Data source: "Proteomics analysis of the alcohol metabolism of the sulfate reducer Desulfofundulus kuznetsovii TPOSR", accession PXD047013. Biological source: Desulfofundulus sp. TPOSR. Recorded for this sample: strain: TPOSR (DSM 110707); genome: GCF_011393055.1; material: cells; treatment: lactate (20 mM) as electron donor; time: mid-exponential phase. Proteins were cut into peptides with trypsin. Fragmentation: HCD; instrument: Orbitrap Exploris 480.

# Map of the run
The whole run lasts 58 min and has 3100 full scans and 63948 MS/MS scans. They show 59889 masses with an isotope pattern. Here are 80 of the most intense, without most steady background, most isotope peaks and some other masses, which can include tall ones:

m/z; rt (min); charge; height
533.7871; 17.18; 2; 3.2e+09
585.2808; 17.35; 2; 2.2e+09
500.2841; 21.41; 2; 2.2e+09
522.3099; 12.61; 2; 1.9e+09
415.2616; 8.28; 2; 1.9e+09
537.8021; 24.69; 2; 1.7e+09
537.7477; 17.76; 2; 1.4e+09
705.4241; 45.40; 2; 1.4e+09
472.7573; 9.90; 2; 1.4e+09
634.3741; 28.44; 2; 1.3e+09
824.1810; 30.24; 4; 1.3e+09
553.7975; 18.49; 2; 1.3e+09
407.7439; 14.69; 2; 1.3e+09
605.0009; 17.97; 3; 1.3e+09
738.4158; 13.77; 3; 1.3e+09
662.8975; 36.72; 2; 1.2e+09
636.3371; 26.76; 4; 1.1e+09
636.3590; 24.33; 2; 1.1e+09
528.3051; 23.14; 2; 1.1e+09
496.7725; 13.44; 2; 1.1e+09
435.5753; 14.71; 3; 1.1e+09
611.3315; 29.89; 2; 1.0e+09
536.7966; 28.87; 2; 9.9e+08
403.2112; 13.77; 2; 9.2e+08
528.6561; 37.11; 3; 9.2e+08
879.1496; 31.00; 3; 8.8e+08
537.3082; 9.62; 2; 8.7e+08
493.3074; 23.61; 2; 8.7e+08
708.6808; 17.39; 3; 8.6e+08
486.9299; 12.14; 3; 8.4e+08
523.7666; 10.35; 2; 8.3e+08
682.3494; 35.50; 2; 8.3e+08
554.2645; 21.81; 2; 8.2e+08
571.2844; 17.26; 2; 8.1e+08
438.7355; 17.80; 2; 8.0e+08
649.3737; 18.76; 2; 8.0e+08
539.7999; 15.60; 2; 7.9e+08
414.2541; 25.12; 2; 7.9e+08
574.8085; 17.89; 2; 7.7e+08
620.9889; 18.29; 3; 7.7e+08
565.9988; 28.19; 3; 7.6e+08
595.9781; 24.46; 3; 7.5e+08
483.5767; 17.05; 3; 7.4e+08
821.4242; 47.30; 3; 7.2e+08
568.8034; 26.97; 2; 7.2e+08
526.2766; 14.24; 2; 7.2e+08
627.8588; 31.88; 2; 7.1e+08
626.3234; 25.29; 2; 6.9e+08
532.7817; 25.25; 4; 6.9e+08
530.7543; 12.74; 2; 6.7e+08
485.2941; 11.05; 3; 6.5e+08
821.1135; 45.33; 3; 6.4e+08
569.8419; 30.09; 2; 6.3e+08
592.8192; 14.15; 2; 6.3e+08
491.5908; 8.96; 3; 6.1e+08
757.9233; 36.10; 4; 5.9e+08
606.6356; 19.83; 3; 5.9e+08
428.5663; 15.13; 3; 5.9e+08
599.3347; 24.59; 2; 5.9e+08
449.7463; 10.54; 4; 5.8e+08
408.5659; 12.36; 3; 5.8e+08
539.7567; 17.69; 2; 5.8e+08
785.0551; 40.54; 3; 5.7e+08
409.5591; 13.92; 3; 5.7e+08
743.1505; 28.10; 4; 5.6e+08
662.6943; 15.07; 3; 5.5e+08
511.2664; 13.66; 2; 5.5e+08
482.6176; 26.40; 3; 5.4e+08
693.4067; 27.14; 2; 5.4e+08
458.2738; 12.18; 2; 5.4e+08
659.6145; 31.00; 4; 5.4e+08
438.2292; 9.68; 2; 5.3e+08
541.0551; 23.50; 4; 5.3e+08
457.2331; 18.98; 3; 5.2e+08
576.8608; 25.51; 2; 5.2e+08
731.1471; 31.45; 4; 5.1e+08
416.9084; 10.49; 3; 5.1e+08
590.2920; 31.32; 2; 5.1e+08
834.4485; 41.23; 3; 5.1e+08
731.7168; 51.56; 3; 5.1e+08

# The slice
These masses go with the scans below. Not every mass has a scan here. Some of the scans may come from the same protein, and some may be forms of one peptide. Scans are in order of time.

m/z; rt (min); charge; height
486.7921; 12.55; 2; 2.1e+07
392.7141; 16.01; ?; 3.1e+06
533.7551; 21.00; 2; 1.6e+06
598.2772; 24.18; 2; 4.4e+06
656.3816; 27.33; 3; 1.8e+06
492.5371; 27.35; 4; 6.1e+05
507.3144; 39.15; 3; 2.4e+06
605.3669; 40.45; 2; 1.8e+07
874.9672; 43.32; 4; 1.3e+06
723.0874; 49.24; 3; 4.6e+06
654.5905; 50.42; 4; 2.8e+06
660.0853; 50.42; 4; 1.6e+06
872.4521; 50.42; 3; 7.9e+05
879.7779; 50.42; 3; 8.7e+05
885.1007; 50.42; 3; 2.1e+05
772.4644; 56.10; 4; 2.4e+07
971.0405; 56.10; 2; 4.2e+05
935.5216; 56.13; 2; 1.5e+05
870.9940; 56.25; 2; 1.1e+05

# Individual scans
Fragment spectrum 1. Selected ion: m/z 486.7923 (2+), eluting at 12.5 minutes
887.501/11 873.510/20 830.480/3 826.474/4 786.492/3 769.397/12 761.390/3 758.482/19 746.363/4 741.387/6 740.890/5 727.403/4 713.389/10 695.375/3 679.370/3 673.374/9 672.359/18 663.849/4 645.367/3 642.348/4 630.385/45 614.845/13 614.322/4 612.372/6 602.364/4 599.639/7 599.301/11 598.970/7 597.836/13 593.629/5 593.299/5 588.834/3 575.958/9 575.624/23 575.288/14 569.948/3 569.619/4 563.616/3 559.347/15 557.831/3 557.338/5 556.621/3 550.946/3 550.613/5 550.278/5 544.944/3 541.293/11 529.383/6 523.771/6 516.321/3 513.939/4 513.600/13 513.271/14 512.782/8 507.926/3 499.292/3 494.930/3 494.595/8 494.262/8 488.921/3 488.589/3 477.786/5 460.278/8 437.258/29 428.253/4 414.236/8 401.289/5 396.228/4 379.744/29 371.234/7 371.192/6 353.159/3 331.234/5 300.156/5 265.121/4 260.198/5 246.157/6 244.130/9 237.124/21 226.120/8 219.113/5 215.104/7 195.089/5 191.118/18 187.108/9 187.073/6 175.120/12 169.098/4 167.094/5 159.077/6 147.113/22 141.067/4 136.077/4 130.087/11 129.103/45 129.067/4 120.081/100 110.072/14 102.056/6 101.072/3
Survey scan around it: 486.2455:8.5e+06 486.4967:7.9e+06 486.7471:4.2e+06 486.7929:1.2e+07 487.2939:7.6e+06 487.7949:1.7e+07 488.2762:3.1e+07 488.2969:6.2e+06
Peptide call: VDKAVEAIK [99%]
Source protein: Chaperonin GroEL (groEL, A0A1M6E6S5, Desulfofundulus thermosubterraneus)
Labelled peaks: 102.056 imm(E), 129.103 y(1)-H2O, 130.087 y(1)-NH3, 147.113 y(1), 187.108 a(2), 215.104 b(2), 260.198 y(2), 300.156 int(AVE), 331.234 y(3), 371.192 int(AVEA), 371.234 y(7)-NH3 2+, 379.744 y(7) 2+, 396.228 b(4)-H2O, 414.236 b(4), 428.253 y(8)-H2O 2+, 437.258 y(8) 2+, 460.278 y(4), 477.786 prec-H2O 2+, 559.347 y(5), 612.372 y(6)-H2O, 630.385 y(6), 642.348 b(6), 695.375 b(7)-H2O, 713.389 b(7), 758.482 y(7), 826.474 b(8), 873.510 y(8)

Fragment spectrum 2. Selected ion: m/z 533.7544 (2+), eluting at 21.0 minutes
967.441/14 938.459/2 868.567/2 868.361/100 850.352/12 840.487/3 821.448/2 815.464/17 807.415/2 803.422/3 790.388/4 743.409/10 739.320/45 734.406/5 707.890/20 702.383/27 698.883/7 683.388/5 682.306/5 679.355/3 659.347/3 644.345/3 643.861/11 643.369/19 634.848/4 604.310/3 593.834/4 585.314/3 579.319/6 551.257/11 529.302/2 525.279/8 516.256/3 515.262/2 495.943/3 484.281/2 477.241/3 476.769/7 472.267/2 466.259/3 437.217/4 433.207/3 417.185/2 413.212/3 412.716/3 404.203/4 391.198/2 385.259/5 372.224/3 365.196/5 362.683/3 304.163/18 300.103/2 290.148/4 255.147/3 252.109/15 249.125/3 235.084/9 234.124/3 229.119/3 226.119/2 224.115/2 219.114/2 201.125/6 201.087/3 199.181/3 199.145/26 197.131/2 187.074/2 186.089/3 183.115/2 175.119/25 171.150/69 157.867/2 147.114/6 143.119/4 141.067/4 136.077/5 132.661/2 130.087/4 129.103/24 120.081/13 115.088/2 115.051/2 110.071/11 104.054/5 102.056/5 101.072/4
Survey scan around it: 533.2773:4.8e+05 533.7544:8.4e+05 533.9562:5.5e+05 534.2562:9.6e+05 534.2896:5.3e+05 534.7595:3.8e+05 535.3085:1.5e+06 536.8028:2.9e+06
Peptide call: VVEGMNFDR [99%]
Source protein: Chaperonin GroEL (groEL, A0A1M6E6S5, Desulfofundulus thermosubterraneus)
Labelled peaks: 102.056 imm(E), 104.054 imm(M), 120.081 imm(F), 171.150 a(2), 175.119 y(1), 187.074 int(EG), 199.145 b(2), 201.125 int(VE-CO), 229.119 int(VE), 290.148 y(2), 417.185 int(VEGM), 437.217 y(3), 516.256 b(5), 551.257 y(4), 682.306 y(5), 739.320 y(6), 850.352 y(7)-H2O, 868.361 y(7), 967.441 y(8)

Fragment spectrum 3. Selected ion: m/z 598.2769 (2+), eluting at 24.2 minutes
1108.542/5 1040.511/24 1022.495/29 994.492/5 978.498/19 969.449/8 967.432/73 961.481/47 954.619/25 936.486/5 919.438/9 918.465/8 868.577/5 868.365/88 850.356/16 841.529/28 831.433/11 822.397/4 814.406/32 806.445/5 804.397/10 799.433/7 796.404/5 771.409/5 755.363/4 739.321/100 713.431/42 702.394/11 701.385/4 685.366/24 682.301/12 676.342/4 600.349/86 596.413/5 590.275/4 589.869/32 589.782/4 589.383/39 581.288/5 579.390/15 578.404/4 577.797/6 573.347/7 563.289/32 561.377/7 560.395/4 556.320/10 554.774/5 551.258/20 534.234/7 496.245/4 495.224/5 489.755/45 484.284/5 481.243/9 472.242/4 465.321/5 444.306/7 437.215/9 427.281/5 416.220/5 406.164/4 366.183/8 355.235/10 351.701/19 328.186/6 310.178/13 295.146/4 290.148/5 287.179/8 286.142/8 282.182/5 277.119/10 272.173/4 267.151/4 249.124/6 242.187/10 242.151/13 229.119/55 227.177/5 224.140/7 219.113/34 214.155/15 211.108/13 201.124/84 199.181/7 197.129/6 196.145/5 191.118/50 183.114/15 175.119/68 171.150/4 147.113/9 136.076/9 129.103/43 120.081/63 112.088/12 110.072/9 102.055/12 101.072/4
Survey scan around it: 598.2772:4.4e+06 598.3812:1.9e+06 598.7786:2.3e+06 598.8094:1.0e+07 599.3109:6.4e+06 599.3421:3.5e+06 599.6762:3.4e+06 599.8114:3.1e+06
Compared with scan 2, this peptide measures about 129.04 Da heavier. The peaks in common include scan 2's y(1), y(2), y(3), y(4), y(5), y(6), y(7) and y(8). Shifted by that mass: that scan's b(2) to 328.186 (b(3) here).
Peptide call: EVVEGMNFDR [99%]
Source protein: Chaperonin GroEL (groEL, A0A1M6E6S5, Desulfofundulus thermosubterraneus)
Labelled peaks: 102.055 a(1), 112.088 imm(R-NH3), 120.081 imm(F), 175.119 y(1), 201.124 a(2), 211.108 b(2)-H2O, 229.119 b(2), 286.142 int(VEG), 290.148 y(2), 310.178 b(3)-H2O, 328.186 b(3), 437.215 y(3), 496.245 b(5)-H2O, 534.234 y(4)-NH3, 551.258 y(4), 682.301 y(5), 739.321 y(6), 850.356 y(7)-H2O, 868.365 y(7), 967.432 y(8)

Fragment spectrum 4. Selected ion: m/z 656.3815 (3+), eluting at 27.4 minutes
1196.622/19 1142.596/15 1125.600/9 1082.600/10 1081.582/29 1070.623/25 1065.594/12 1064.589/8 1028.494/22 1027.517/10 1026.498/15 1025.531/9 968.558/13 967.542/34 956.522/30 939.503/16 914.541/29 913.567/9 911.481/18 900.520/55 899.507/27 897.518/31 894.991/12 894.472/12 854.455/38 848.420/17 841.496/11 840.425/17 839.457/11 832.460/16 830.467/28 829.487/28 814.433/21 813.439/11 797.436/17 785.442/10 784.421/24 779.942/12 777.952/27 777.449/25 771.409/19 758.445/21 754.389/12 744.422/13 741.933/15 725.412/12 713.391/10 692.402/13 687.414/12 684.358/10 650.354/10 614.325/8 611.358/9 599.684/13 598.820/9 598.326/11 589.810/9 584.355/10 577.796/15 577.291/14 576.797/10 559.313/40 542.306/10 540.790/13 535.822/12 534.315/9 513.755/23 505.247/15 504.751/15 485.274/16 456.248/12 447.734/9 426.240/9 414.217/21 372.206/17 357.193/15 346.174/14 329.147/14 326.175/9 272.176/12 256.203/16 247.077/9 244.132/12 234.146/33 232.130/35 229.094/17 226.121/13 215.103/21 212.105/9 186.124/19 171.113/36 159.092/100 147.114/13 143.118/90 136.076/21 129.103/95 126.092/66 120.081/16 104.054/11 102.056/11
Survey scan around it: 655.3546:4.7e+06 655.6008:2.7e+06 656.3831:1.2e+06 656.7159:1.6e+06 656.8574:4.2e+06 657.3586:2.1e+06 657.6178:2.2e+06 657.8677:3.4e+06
Peptide call: AVDKAVEAIK(ac)AAAKPVESK [99%]
Source protein: Chaperonin GroEL (groEL, A0A1M6E6S5, Desulfofundulus thermosubterraneus)
Labelled peaks: 102.056 imm(E), 126.092 imm(K(ac)-NH3), 129.103 y(1)-H2O, 143.118 a(2), 147.114 y(1), 171.113 b(2), 234.146 y(2), 326.175 int(PVE), 357.193 b(7) 2+, 485.274 b(5), 534.315 b(10) 2+, 535.822 y(10) 2+, 559.313 y(5), 584.355 b(6), 687.414 y(6), 692.402 y(13) 2+, 713.391 b(7), 741.933 y(14) 2+, 744.422 b(15)-H2O 2+, 758.445 y(7), 777.449 y(15) 2+, 777.952 y(15) 2+ isotope, 784.421 b(8), 829.487 y(8), 841.496 y(16) 2+, 897.518 b(9), 900.520 y(9), 1070.623 y(10)

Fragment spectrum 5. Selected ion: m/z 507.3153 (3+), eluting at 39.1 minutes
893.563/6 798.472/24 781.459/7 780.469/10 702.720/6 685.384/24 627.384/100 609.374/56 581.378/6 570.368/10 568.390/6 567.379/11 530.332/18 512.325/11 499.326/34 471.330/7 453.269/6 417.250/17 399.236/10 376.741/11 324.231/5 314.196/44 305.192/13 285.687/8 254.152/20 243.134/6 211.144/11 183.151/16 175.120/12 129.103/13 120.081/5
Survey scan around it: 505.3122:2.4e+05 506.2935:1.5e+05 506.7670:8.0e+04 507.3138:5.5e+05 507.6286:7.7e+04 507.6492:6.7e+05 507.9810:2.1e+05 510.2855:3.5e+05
Peptide call: none found

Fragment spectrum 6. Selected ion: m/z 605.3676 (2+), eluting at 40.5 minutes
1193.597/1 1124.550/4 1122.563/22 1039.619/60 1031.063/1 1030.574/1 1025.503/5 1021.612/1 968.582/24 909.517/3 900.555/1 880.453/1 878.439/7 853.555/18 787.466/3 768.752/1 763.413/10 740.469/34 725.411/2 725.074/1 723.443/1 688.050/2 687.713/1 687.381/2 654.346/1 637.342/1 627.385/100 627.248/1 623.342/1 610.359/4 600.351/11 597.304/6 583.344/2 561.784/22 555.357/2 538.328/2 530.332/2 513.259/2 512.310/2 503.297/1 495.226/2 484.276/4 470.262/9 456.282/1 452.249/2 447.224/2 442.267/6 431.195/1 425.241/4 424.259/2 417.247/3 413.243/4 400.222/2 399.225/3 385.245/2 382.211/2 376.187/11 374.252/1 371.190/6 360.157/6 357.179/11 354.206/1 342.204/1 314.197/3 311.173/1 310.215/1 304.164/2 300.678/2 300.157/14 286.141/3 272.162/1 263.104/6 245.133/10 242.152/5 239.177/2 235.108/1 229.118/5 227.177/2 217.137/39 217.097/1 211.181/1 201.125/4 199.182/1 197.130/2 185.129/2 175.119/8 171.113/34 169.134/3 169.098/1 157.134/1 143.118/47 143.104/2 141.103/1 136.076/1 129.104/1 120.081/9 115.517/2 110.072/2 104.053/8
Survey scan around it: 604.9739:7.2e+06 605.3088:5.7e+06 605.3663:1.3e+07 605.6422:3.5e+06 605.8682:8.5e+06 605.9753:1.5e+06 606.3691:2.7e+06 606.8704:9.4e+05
Peptide call: AVADLLPILER [99%]
Source protein: Chaperonin GroEL (groEL, A0A1M6E6S5, Desulfofundulus thermosubterraneus)
Labelled peaks: 143.118 a(2), 171.113 b(2), 175.119 y(1), 199.182 int(LL-CO), 201.125 int(DL-CO), 227.177 int(LL), 229.118 int(DL), 242.152 b(3), 286.141 int(VAD), 300.157 int(ADL), 304.164 y(2), 314.197 y(5) 2+, 342.204 int(DLL), 357.179 b(4), 399.225 int(VADL), 400.222 y(3)-NH3, 413.243 int(ADLL), 417.247 y(3), 442.267 a(5), 452.249 b(5)-H2O, 470.262 b(5), 530.332 y(4), 555.357 a(6), 583.344 b(6), 610.359 y(5)-NH3, 627.385 y(5), 723.443 y(6)-NH3, 740.469 y(6), 853.555 y(7), 968.582 y(8), 1021.612 y(9)-H2O, 1039.619 y(9)

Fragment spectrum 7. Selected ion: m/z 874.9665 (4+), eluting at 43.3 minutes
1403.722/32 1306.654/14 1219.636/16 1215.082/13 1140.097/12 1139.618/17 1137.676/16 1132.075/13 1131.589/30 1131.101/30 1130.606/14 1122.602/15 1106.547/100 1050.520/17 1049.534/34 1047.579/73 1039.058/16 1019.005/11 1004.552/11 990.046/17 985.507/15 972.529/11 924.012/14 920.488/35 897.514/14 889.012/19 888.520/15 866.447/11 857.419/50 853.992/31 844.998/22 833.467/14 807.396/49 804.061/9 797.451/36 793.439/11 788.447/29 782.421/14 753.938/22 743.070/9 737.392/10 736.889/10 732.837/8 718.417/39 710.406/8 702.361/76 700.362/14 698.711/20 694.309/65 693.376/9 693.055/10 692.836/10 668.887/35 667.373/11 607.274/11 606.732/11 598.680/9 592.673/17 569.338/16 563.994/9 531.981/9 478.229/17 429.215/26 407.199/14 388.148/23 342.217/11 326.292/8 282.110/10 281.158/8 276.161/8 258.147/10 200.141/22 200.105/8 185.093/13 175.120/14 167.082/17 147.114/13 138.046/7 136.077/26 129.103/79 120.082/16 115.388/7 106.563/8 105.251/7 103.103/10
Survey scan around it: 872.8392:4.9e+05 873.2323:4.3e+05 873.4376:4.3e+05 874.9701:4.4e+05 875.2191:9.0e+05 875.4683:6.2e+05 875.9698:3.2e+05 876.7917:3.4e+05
Peptide call: AAAKPVESKAAIAQVASISANDPSIGELISEAMEK [99%]
Source protein: Chaperonin GroEL (groEL, A0A1M6E6S5, Desulfofundulus thermosubterraneus)
Labelled peaks: 129.103 y(1)-H2O, 147.114 y(1), 167.082 int(PS-H2O), 185.093 int(PS), 200.105 int(AQ), 200.141 int(AK), 258.147 y(2)-H2O, 276.161 y(2), 342.217 b(4), 388.148 int(SAND), 407.199 y(3), 478.229 y(4), 531.981 b(17) 3+, 569.338 b(12) 2+, 598.680 b(19) 3+, 607.274 y(5), 667.373 b(7), 668.887 b(14) 2+, 694.309 y(6), 698.711 b(22) 3+, 702.361 y(13) 2+, 718.417 b(15) 2+, 737.392 b(8)-NH3, 753.938 b(16) 2+, 788.447 b(17)-H2O 2+, 797.451 b(17) 2+, 807.396 y(7), 844.998 b(18)-H2O 2+, 853.992 b(18) 2+, 888.520 b(19)-H2O 2+, 889.012 b(19)-NH3 2+, 897.514 b(19) 2+, 920.488 y(8), 924.012 b(20)-H2O 2+, 990.046 b(21) 2+, 1039.058 b(22)-NH3 2+, 1047.579 b(22) 2+, 1049.534 y(9), 1106.547 y(10), 1130.606 b(24)-H2O 2+, 1131.101 b(24)-NH3 2+, 1137.676 b(12), 1139.618 b(24) 2+, 1219.636 y(11), 1306.654 y(12), 1403.722 y(13)

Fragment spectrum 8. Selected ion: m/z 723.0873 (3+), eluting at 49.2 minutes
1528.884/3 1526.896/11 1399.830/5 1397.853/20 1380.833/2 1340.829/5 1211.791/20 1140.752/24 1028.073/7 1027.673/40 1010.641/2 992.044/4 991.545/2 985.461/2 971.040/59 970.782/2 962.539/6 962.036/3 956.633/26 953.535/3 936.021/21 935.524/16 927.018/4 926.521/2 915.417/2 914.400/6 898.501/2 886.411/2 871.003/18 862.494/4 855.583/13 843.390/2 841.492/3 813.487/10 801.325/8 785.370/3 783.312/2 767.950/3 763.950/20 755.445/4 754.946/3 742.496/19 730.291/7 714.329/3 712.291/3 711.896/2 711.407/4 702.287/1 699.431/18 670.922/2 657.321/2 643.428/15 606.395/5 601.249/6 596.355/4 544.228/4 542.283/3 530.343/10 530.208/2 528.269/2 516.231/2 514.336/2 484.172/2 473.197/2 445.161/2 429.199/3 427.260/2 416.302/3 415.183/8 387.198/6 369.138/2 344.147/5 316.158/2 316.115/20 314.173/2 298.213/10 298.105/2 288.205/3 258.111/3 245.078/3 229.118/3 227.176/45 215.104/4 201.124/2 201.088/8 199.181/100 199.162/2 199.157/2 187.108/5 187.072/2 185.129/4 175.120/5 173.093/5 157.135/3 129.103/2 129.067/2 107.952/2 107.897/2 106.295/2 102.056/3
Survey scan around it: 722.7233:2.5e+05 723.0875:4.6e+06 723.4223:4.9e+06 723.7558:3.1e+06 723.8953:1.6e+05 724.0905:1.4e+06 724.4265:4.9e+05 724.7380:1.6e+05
Peptide call: IIAEDVEGEALATLVLNKLR [99%]
Source protein: Chaperonin GroEL (groEL, A0A1M6E6S5, Desulfofundulus thermosubterraneus)
Labelled peaks: 102.056 imm(E), 157.135 int(IA-CO), 173.093 int(AT), 175.120 y(1), 185.129 int(IA), 187.072 int(EG), 187.108 int(DV-CO), 199.181 a(2), 201.088 int(AE), 201.124 int(VE-CO), 215.104 int(DV), 227.176 b(2), 229.118 int(VE), 245.078 int(ED), 258.111 int(GEA), 288.205 y(2), 298.105 int(AED-H2O), 298.213 b(3), 314.173 int(IAE), 316.115 int(AED), 344.147 int(EDV), 415.183 int(AEDV), 416.302 y(3), 427.260 b(4), 429.199 int(IAED), 514.336 y(9) 2+, 530.343 y(4), 542.283 b(5), 606.395 y(11) 2+, 643.428 y(5), 670.922 y(12) 2+, 699.431 y(13) 2+, 742.496 y(6), 754.946 y(14)-H2O 2+, 755.445 y(14)-NH3 2+, 763.950 y(14) 2+, 813.487 y(15) 2+, 855.583 y(7), 862.494 y(16)-NH3 2+, 871.003 y(16) 2+, 926.521 y(17)-H2O 2+, 927.018 y(17)-NH3 2+, 935.524 y(17) 2+, 936.021 y(17) 2+ isotope, 956.633 y(8), 962.036 y(18)-H2O 2+, 962.539 y(18)-NH3 2+, 971.040 y(18) 2+, 1010.641 y(9)-NH3, 1027.673 y(9), 1140.752 y(10), 1211.791 y(11), 1340.829 y(12), 1380.833 y(13)-NH3, 1397.853 y(13), 1526.896 y(14)

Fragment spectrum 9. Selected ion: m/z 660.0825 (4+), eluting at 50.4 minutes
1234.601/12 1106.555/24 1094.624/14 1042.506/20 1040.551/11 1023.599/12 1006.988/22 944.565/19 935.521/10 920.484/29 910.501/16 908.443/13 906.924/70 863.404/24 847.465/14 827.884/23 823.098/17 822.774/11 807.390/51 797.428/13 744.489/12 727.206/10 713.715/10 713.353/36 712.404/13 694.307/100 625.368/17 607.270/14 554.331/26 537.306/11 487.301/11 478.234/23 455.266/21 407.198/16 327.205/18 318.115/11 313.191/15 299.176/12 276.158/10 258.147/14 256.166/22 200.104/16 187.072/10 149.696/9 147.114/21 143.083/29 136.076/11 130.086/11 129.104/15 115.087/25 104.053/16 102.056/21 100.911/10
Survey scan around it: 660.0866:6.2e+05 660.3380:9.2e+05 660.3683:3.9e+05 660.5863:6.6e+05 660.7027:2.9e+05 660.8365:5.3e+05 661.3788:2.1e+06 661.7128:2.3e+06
Compared with scan 7, the neutral mass is about 859.54 Da lighter. Recurring here: scan 7's y(2), y(3), y(4), y(5), y(6), y(7), y(8) and y(10).
Peptide call: AAIAQVASISANDPSIGELISEAMEK and a sodium ion in place of a proton (+21.982 Da), position not fixed by the fragments [90%]
Source protein: Chaperonin GroEL (groEL, A0A1M6E6S5, Desulfofundulus thermosubterraneus)
Labelled peaks: 102.056 imm(E), 104.053 imm(M), 115.087 a(2), 129.104 y(1)-H2O, 130.086 y(1)-NH3, 143.083 b(2), 147.114 y(1), 187.072 int(GE), 200.104 int(AQ), 256.166 b(3), 258.147 y(2)-H2O, 276.158 y(2), 313.191 int(IAQ), 327.205 b(4), 407.198 y(3), 455.266 b(5), 478.234 y(4), 537.306 b(6)-NH3, 554.331 b(6), 607.270 y(5), 625.368 b(7), 694.307 y(6), 712.404 b(8), 807.390 y(7), 827.884 y(15) 2+, 863.404 y(16) 2+, 906.924 y(17) 2+, 920.484 y(8), 1006.988 y(19) 2+, 1042.506 y(20) 2+, 1106.555 y(10), 1234.601 b(13)

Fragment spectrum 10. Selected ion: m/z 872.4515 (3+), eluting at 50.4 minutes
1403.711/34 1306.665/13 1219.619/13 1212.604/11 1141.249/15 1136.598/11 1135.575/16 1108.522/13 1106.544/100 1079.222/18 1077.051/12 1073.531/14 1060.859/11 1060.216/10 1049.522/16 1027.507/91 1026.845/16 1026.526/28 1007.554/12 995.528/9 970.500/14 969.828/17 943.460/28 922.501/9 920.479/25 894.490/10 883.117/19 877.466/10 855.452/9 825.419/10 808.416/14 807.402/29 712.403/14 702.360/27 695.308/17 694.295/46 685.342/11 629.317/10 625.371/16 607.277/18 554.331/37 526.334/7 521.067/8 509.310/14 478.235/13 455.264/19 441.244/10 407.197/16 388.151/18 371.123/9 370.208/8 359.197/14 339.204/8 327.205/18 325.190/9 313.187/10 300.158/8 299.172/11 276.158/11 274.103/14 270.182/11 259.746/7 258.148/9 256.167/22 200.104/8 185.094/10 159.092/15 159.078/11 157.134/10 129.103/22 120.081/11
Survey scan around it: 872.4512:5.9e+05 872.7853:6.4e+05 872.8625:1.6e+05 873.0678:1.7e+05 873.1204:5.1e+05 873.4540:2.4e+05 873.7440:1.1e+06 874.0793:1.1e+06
Compared with scan 9, this peptide measures about 21.97 Da lighter. The peaks in common include scan 9's b(8), y(2), y(3), y(4), y(5), y(7), y(8) and y(10).
Peptide call: AAIAQVASISANDPSIGELISEAMEK [99%]
Source protein: Chaperonin GroEL (groEL, A0A1M6E6S5, Desulfofundulus thermosubterraneus)
Labelled peaks: 129.103 y(1)-H2O, 159.078 int(AS), 185.094 int(PS), 200.104 int(AQ), 256.167 b(3), 258.148 y(2)-H2O, 276.158 y(2), 299.172 int(AQV), 300.158 int(IGE), 313.187 int(IAQ), 327.205 b(4), 359.197 int(ASIS), 370.208 int(AQVA), 388.151 int(SAND), 407.197 y(3), 455.264 b(5), 478.235 y(4), 526.334 a(6), 554.331 b(6), 607.277 y(5), 625.371 b(7), 702.360 y(13) 2+, 712.403 b(8), 807.402 y(7), 920.479 y(8), 943.460 y(18)-H2O 2+, 1049.522 y(9), 1106.544 y(10), 1219.619 y(11), 1306.665 y(12), 1403.711 y(13)

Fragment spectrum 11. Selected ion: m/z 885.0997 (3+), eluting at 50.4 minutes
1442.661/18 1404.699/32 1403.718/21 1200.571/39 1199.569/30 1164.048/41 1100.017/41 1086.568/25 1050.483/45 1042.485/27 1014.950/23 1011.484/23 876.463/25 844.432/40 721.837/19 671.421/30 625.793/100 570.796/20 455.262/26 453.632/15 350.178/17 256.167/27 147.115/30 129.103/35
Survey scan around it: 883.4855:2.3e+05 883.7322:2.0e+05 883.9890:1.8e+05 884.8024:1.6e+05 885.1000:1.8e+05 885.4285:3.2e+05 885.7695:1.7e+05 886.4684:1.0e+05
Peptide call: AAIAQVASISANDPSIGELISEAMEK, carrying a calcium ion in place of two protons (+37.947 Da) at an undetermined site [40%]
Source protein: Chaperonin GroEL (groEL, A0A1M6E6S5, Desulfofundulus thermosubterraneus), if the peptide is right
Labelled peaks: 129.103 y(1)-H2O, 147.115 y(1), 256.167 b(3), 455.262 b(5), 1050.483 y(20) 2+, 1100.017 y(21) 2+, 1164.048 y(22) 2+, 1199.569 y(23) 2+, 1403.718 y(13)

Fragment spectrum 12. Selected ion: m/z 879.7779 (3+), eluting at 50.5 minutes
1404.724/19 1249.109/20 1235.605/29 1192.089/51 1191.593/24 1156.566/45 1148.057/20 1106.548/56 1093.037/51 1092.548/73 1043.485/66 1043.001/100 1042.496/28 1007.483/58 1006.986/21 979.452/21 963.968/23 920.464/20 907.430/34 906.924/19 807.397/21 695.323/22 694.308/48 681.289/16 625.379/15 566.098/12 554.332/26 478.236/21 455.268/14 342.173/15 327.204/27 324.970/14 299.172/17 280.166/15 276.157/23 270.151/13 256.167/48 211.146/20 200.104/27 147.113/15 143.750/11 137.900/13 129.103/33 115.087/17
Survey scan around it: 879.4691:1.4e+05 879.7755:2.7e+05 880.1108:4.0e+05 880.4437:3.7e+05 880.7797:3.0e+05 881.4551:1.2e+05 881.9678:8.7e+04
The same neutral mass as scan 9, in a different charge state and at about the same time. The peaks in common include scan 9's y(2), y(4), y(6), y(7), y(10), y(17) 2+, y(19) 2+ and y(20) 2+.
Peptide call: AAIAQVASISANDPSIGELISEAMEK with a sodium ion in place of a proton (+21.982 Da); the site is not settled [90%]
Source protein: Chaperonin GroEL (groEL, A0A1M6E6S5, Desulfofundulus thermosubterraneus)
Labelled peaks: 115.087 a(2), 129.103 y(1)-H2O, 147.113 y(1), 256.167 b(3), 276.157 y(2), 299.172 int(AQV), 327.204 b(4), 455.268 b(5), 478.236 y(4), 554.332 b(6), 694.308 y(6), 807.397 y(7), 906.924 y(17) 2+, 907.430 y(17) 2+ isotope, 1006.986 y(19) 2+, 1042.496 y(20) 2+, 1106.548 y(10), 1191.593 y(23) 2+, 1192.089 y(23) 2+ isotope

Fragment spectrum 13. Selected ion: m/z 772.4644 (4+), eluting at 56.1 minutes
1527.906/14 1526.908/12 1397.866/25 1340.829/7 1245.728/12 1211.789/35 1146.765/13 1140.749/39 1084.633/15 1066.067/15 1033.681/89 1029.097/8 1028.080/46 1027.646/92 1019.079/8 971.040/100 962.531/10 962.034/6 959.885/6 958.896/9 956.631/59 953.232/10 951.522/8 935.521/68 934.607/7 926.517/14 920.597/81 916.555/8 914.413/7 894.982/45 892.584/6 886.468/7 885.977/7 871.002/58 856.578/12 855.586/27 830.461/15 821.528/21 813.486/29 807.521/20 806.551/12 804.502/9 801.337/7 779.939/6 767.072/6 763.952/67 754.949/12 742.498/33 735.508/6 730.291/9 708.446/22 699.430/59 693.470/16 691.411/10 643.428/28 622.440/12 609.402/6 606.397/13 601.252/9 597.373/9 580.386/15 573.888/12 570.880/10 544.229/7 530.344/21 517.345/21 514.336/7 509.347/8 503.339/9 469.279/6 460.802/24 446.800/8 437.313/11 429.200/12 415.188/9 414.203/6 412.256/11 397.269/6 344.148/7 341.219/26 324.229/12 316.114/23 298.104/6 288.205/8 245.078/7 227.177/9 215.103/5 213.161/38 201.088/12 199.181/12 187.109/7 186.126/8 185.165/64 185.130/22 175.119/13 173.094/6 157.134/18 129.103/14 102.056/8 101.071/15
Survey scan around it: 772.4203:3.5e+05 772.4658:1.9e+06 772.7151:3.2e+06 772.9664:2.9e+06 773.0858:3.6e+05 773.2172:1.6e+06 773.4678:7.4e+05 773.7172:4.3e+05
Against scan 8, this peptide measures about 919.59 Da heavier. Shared peaks include that scan's y(13), y(13) 2+, y(14), y(14) 2+, y(15) 2+, y(16) 2+, y(17) 2+ and y(18) 2+. Moved by the same mass: that scan's b(2) to 1146.765 (b(11) here).
Peptide call: IVQAGKPLLIIAEDVEGEALATLVLNKLR [99%]
Source protein: Chaperonin GroEL (groEL, A0A1M6E6S5, Desulfofundulus thermosubterraneus)
Labelled peaks: 101.071 imm(Q), 102.056 imm(E), 157.134 int(IA-CO), 173.094 int(AT), 175.119 y(1), 185.130 int(IA), 185.165 a(2), 186.126 int(GK), 187.109 int(DV-CO), 199.181 int(LL-CO), 201.088 int(AE), 213.161 b(2), 215.103 int(DV), 227.177 int(LL), 245.078 int(ED), 288.205 y(2), 298.104 int(AED-H2O), 316.114 int(AED), 324.229 int(PLL), 341.219 b(3), 344.148 int(EDV), 412.256 b(4), 429.200 int(IAED), 437.313 int(PLLI), 460.802 b(9) 2+, 469.279 b(5), 514.336 y(9) 2+, 517.345 b(10) 2+, 530.344 y(4), 570.880 y(10) 2+, 573.888 b(11) 2+, 597.373 b(6), 606.397 y(11) 2+, 609.402 b(12) 2+, 643.428 y(5), 699.430 y(13) 2+, 742.498 y(6), 754.949 y(14)-H2O 2+, 763.952 y(14) 2+, 807.521 b(8), 813.486 y(15) 2+, 855.586 y(7), 871.002 y(16) 2+, 920.597 b(9), 926.517 y(17)-H2O 2+, 935.521 y(17) 2+, 956.631 y(8), 958.896 y(27) 3+, 962.034 y(18)-H2O 2+, 962.531 y(18)-NH3 2+, 971.040 y(18) 2+, 1019.079 y(19)-NH3 2+, 1033.681 b(10), 1140.749 y(10), 1146.765 b(11), 1211.789 y(11), 1245.728 y(23) 2+, 1340.829 y(12), 1397.866 y(13), 1526.908 y(14), 1527.906 y(14) isotope

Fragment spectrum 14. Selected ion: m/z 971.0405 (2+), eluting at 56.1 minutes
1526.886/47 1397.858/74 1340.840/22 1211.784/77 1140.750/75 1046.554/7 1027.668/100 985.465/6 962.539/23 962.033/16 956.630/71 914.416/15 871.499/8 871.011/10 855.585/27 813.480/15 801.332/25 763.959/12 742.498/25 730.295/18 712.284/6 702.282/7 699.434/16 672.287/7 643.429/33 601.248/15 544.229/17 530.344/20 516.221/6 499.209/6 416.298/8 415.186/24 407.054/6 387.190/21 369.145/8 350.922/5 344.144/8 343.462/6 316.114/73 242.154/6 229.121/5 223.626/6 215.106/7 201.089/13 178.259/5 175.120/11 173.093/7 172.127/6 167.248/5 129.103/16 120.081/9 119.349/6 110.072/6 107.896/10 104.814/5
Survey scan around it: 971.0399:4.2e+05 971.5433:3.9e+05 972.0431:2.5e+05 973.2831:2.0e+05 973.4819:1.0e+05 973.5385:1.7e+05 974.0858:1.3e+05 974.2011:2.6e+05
Compared with scan 8, this peptide measures about 226.17 Da lighter. Recurring here: scan 8's y(11), y(12), y(13), y(13) 2+, y(14), y(14) 2+, y(15) 2+ and y(16) 2+. Moved by the same mass: scan 8's b(4) to 201.089 (b(2) here), b(5) to 316.114 (b(3) here).
Peptide call: AEDVEGEALATLVLNKLR [99%]
Source protein: Chaperonin GroEL (groEL, A0A1M6E6S5, Desulfofundulus thermosubterraneus)
Labelled peaks: 173.093 a(2), 175.120 y(1), 201.089 b(2), 215.106 int(DV), 229.121 int(VE), 316.114 b(3), 387.190 a(4), 415.186 b(4), 416.298 y(3), 530.344 y(4), 544.229 b(5), 601.248 b(6), 643.429 y(5), 699.434 y(13) 2+, 712.284 b(7)-H2O, 730.295 b(7), 742.498 y(6), 763.959 y(14) 2+, 801.332 b(8), 813.480 y(15) 2+, 855.585 y(7), 871.011 y(16) 2+, 914.416 b(9), 956.630 y(8), 962.033 prec-H2O 2+, 962.539 prec-NH3 2+, 985.465 b(10), 1027.668 y(9), 1140.750 y(10), 1211.784 y(11), 1340.840 y(12), 1397.858 y(13), 1526.886 y(14)

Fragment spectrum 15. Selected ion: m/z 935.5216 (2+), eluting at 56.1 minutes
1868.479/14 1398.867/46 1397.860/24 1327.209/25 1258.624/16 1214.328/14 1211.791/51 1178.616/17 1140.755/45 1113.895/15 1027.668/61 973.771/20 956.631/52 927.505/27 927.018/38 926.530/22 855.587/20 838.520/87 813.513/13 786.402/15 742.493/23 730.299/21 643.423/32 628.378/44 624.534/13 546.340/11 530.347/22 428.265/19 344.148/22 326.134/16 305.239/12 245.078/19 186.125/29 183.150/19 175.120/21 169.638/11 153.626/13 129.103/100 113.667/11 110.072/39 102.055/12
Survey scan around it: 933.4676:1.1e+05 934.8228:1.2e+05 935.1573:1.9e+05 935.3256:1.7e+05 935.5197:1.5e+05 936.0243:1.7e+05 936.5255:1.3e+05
Relative to scan 14, the neutral mass is about 71.04 Da lighter. The peaks in common include scan 14's y(5), y(6), y(7), y(8), y(9), y(10), y(11) and y(13). Moved by the same mass: that scan's b(3) to 245.078 (b(2) here), b(4) to 344.148 (b(3) here), b(8) to 730.299 (b(7) here).
Peptide call: EDVEGEALATLVLNKLR [99%]
Source protein: Chaperonin GroEL (groEL, A0A1M6E6S5, Desulfofundulus thermosubterraneus)
Labelled peaks: 102.055 a(1), 175.120 y(1), 245.078 b(2), 326.134 b(3)-H2O, 344.148 b(3), 530.347 y(4), 643.423 y(5), 730.299 b(7), 742.493 y(6), 855.587 y(7), 926.530 prec-H2O 2+, 927.018 prec-NH3 2+, 956.631 y(8), 1027.668 y(9), 1140.755 y(10), 1211.791 y(11), 1397.860 y(13)

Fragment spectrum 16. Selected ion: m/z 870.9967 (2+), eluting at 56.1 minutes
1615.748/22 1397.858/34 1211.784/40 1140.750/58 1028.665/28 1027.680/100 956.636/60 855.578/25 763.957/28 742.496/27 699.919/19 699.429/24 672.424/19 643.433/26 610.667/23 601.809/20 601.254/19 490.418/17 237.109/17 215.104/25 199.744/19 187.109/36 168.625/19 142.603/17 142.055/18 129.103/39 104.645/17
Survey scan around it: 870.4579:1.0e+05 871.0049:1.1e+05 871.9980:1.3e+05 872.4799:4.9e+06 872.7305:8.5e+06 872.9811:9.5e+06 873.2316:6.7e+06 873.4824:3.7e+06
Against scan 15, this peptide measures about 129.05 Da lighter. Recurring here: that scan's y(5), y(6), y(7), y(8), y(9), y(10), y(11) and y(13). Moved by the same mass: scan 15's b(3) to 215.104 (b(2) here), b(7) to 601.254 (b(6) here).
Peptide call: DVEGEALATLVLNKLR [99%]
Source protein: Chaperonin GroEL (groEL, A0A1M6E6S5, Desulfofundulus thermosubterraneus)
Labelled peaks: 187.109 a(2), 215.104 b(2), 601.254 b(6), 643.433 y(5), 699.429 y(13) 2+, 742.496 y(6), 763.957 y(14) 2+, 855.578 y(7), 956.636 y(8), 1027.680 y(9), 1140.750 y(10), 1211.784 y(11), 1397.858 y(13)

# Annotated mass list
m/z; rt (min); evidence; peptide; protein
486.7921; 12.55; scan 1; VDKAVEAIK; groEL
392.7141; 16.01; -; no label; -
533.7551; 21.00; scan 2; VVEGMNFDR; groEL
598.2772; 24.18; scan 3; EVVEGMNFDR; groEL
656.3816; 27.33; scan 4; AVDKAVEAIK(ac)AAAKPVESK; groEL
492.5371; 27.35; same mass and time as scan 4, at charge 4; AVDKAVEAIK(ac)AAAKPVESK; groEL
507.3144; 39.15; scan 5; no label; -
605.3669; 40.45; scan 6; AVADLLPILER; groEL
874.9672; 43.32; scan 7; AAAKPVESKAAIAQVASISANDPSIGELISEAMEK; groEL
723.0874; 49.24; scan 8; IIAEDVEGEALATLVLNKLR; groEL
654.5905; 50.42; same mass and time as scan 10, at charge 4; AAIAQVASISANDPSIGELISEAMEK; groEL
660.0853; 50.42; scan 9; AAIAQVASISANDPSIGELISEAMEK + a sodium ion in place of a proton (+21.982 Da) (site open); groEL
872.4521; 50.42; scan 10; AAIAQVASISANDPSIGELISEAMEK; groEL
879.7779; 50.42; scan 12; AAIAQVASISANDPSIGELISEAMEK with a sodium ion in place of a proton (+21.982 Da); the site is not settled; groEL
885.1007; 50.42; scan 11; AAIAQVASISANDPSIGELISEAMEK with a calcium ion in place of two protons (+37.947 Da) (unlocalised) (only a guess); groEL, if the peptide is right
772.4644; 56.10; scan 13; IVQAGKPLLIIAEDVEGEALATLVLNKLR; groEL
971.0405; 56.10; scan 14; AEDVEGEALATLVLNKLR; groEL
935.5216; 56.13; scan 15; EDVEGEALATLVLNKLR; groEL
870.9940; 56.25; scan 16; DVEGEALATLVLNKLR; groEL

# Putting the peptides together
- Scans 1, 2, 3, 4, 6, 7, 8, 9, 10, 12, 13, 14, 15 and 16: 12 peptides of Chaperonin GroEL (groEL, A0A1M6E6S5, Desulfofundulus thermosubterraneus). These scans cover residues 123-167, 187-196 and 228-267 of its 539 residues. Scan 11 may belong here too.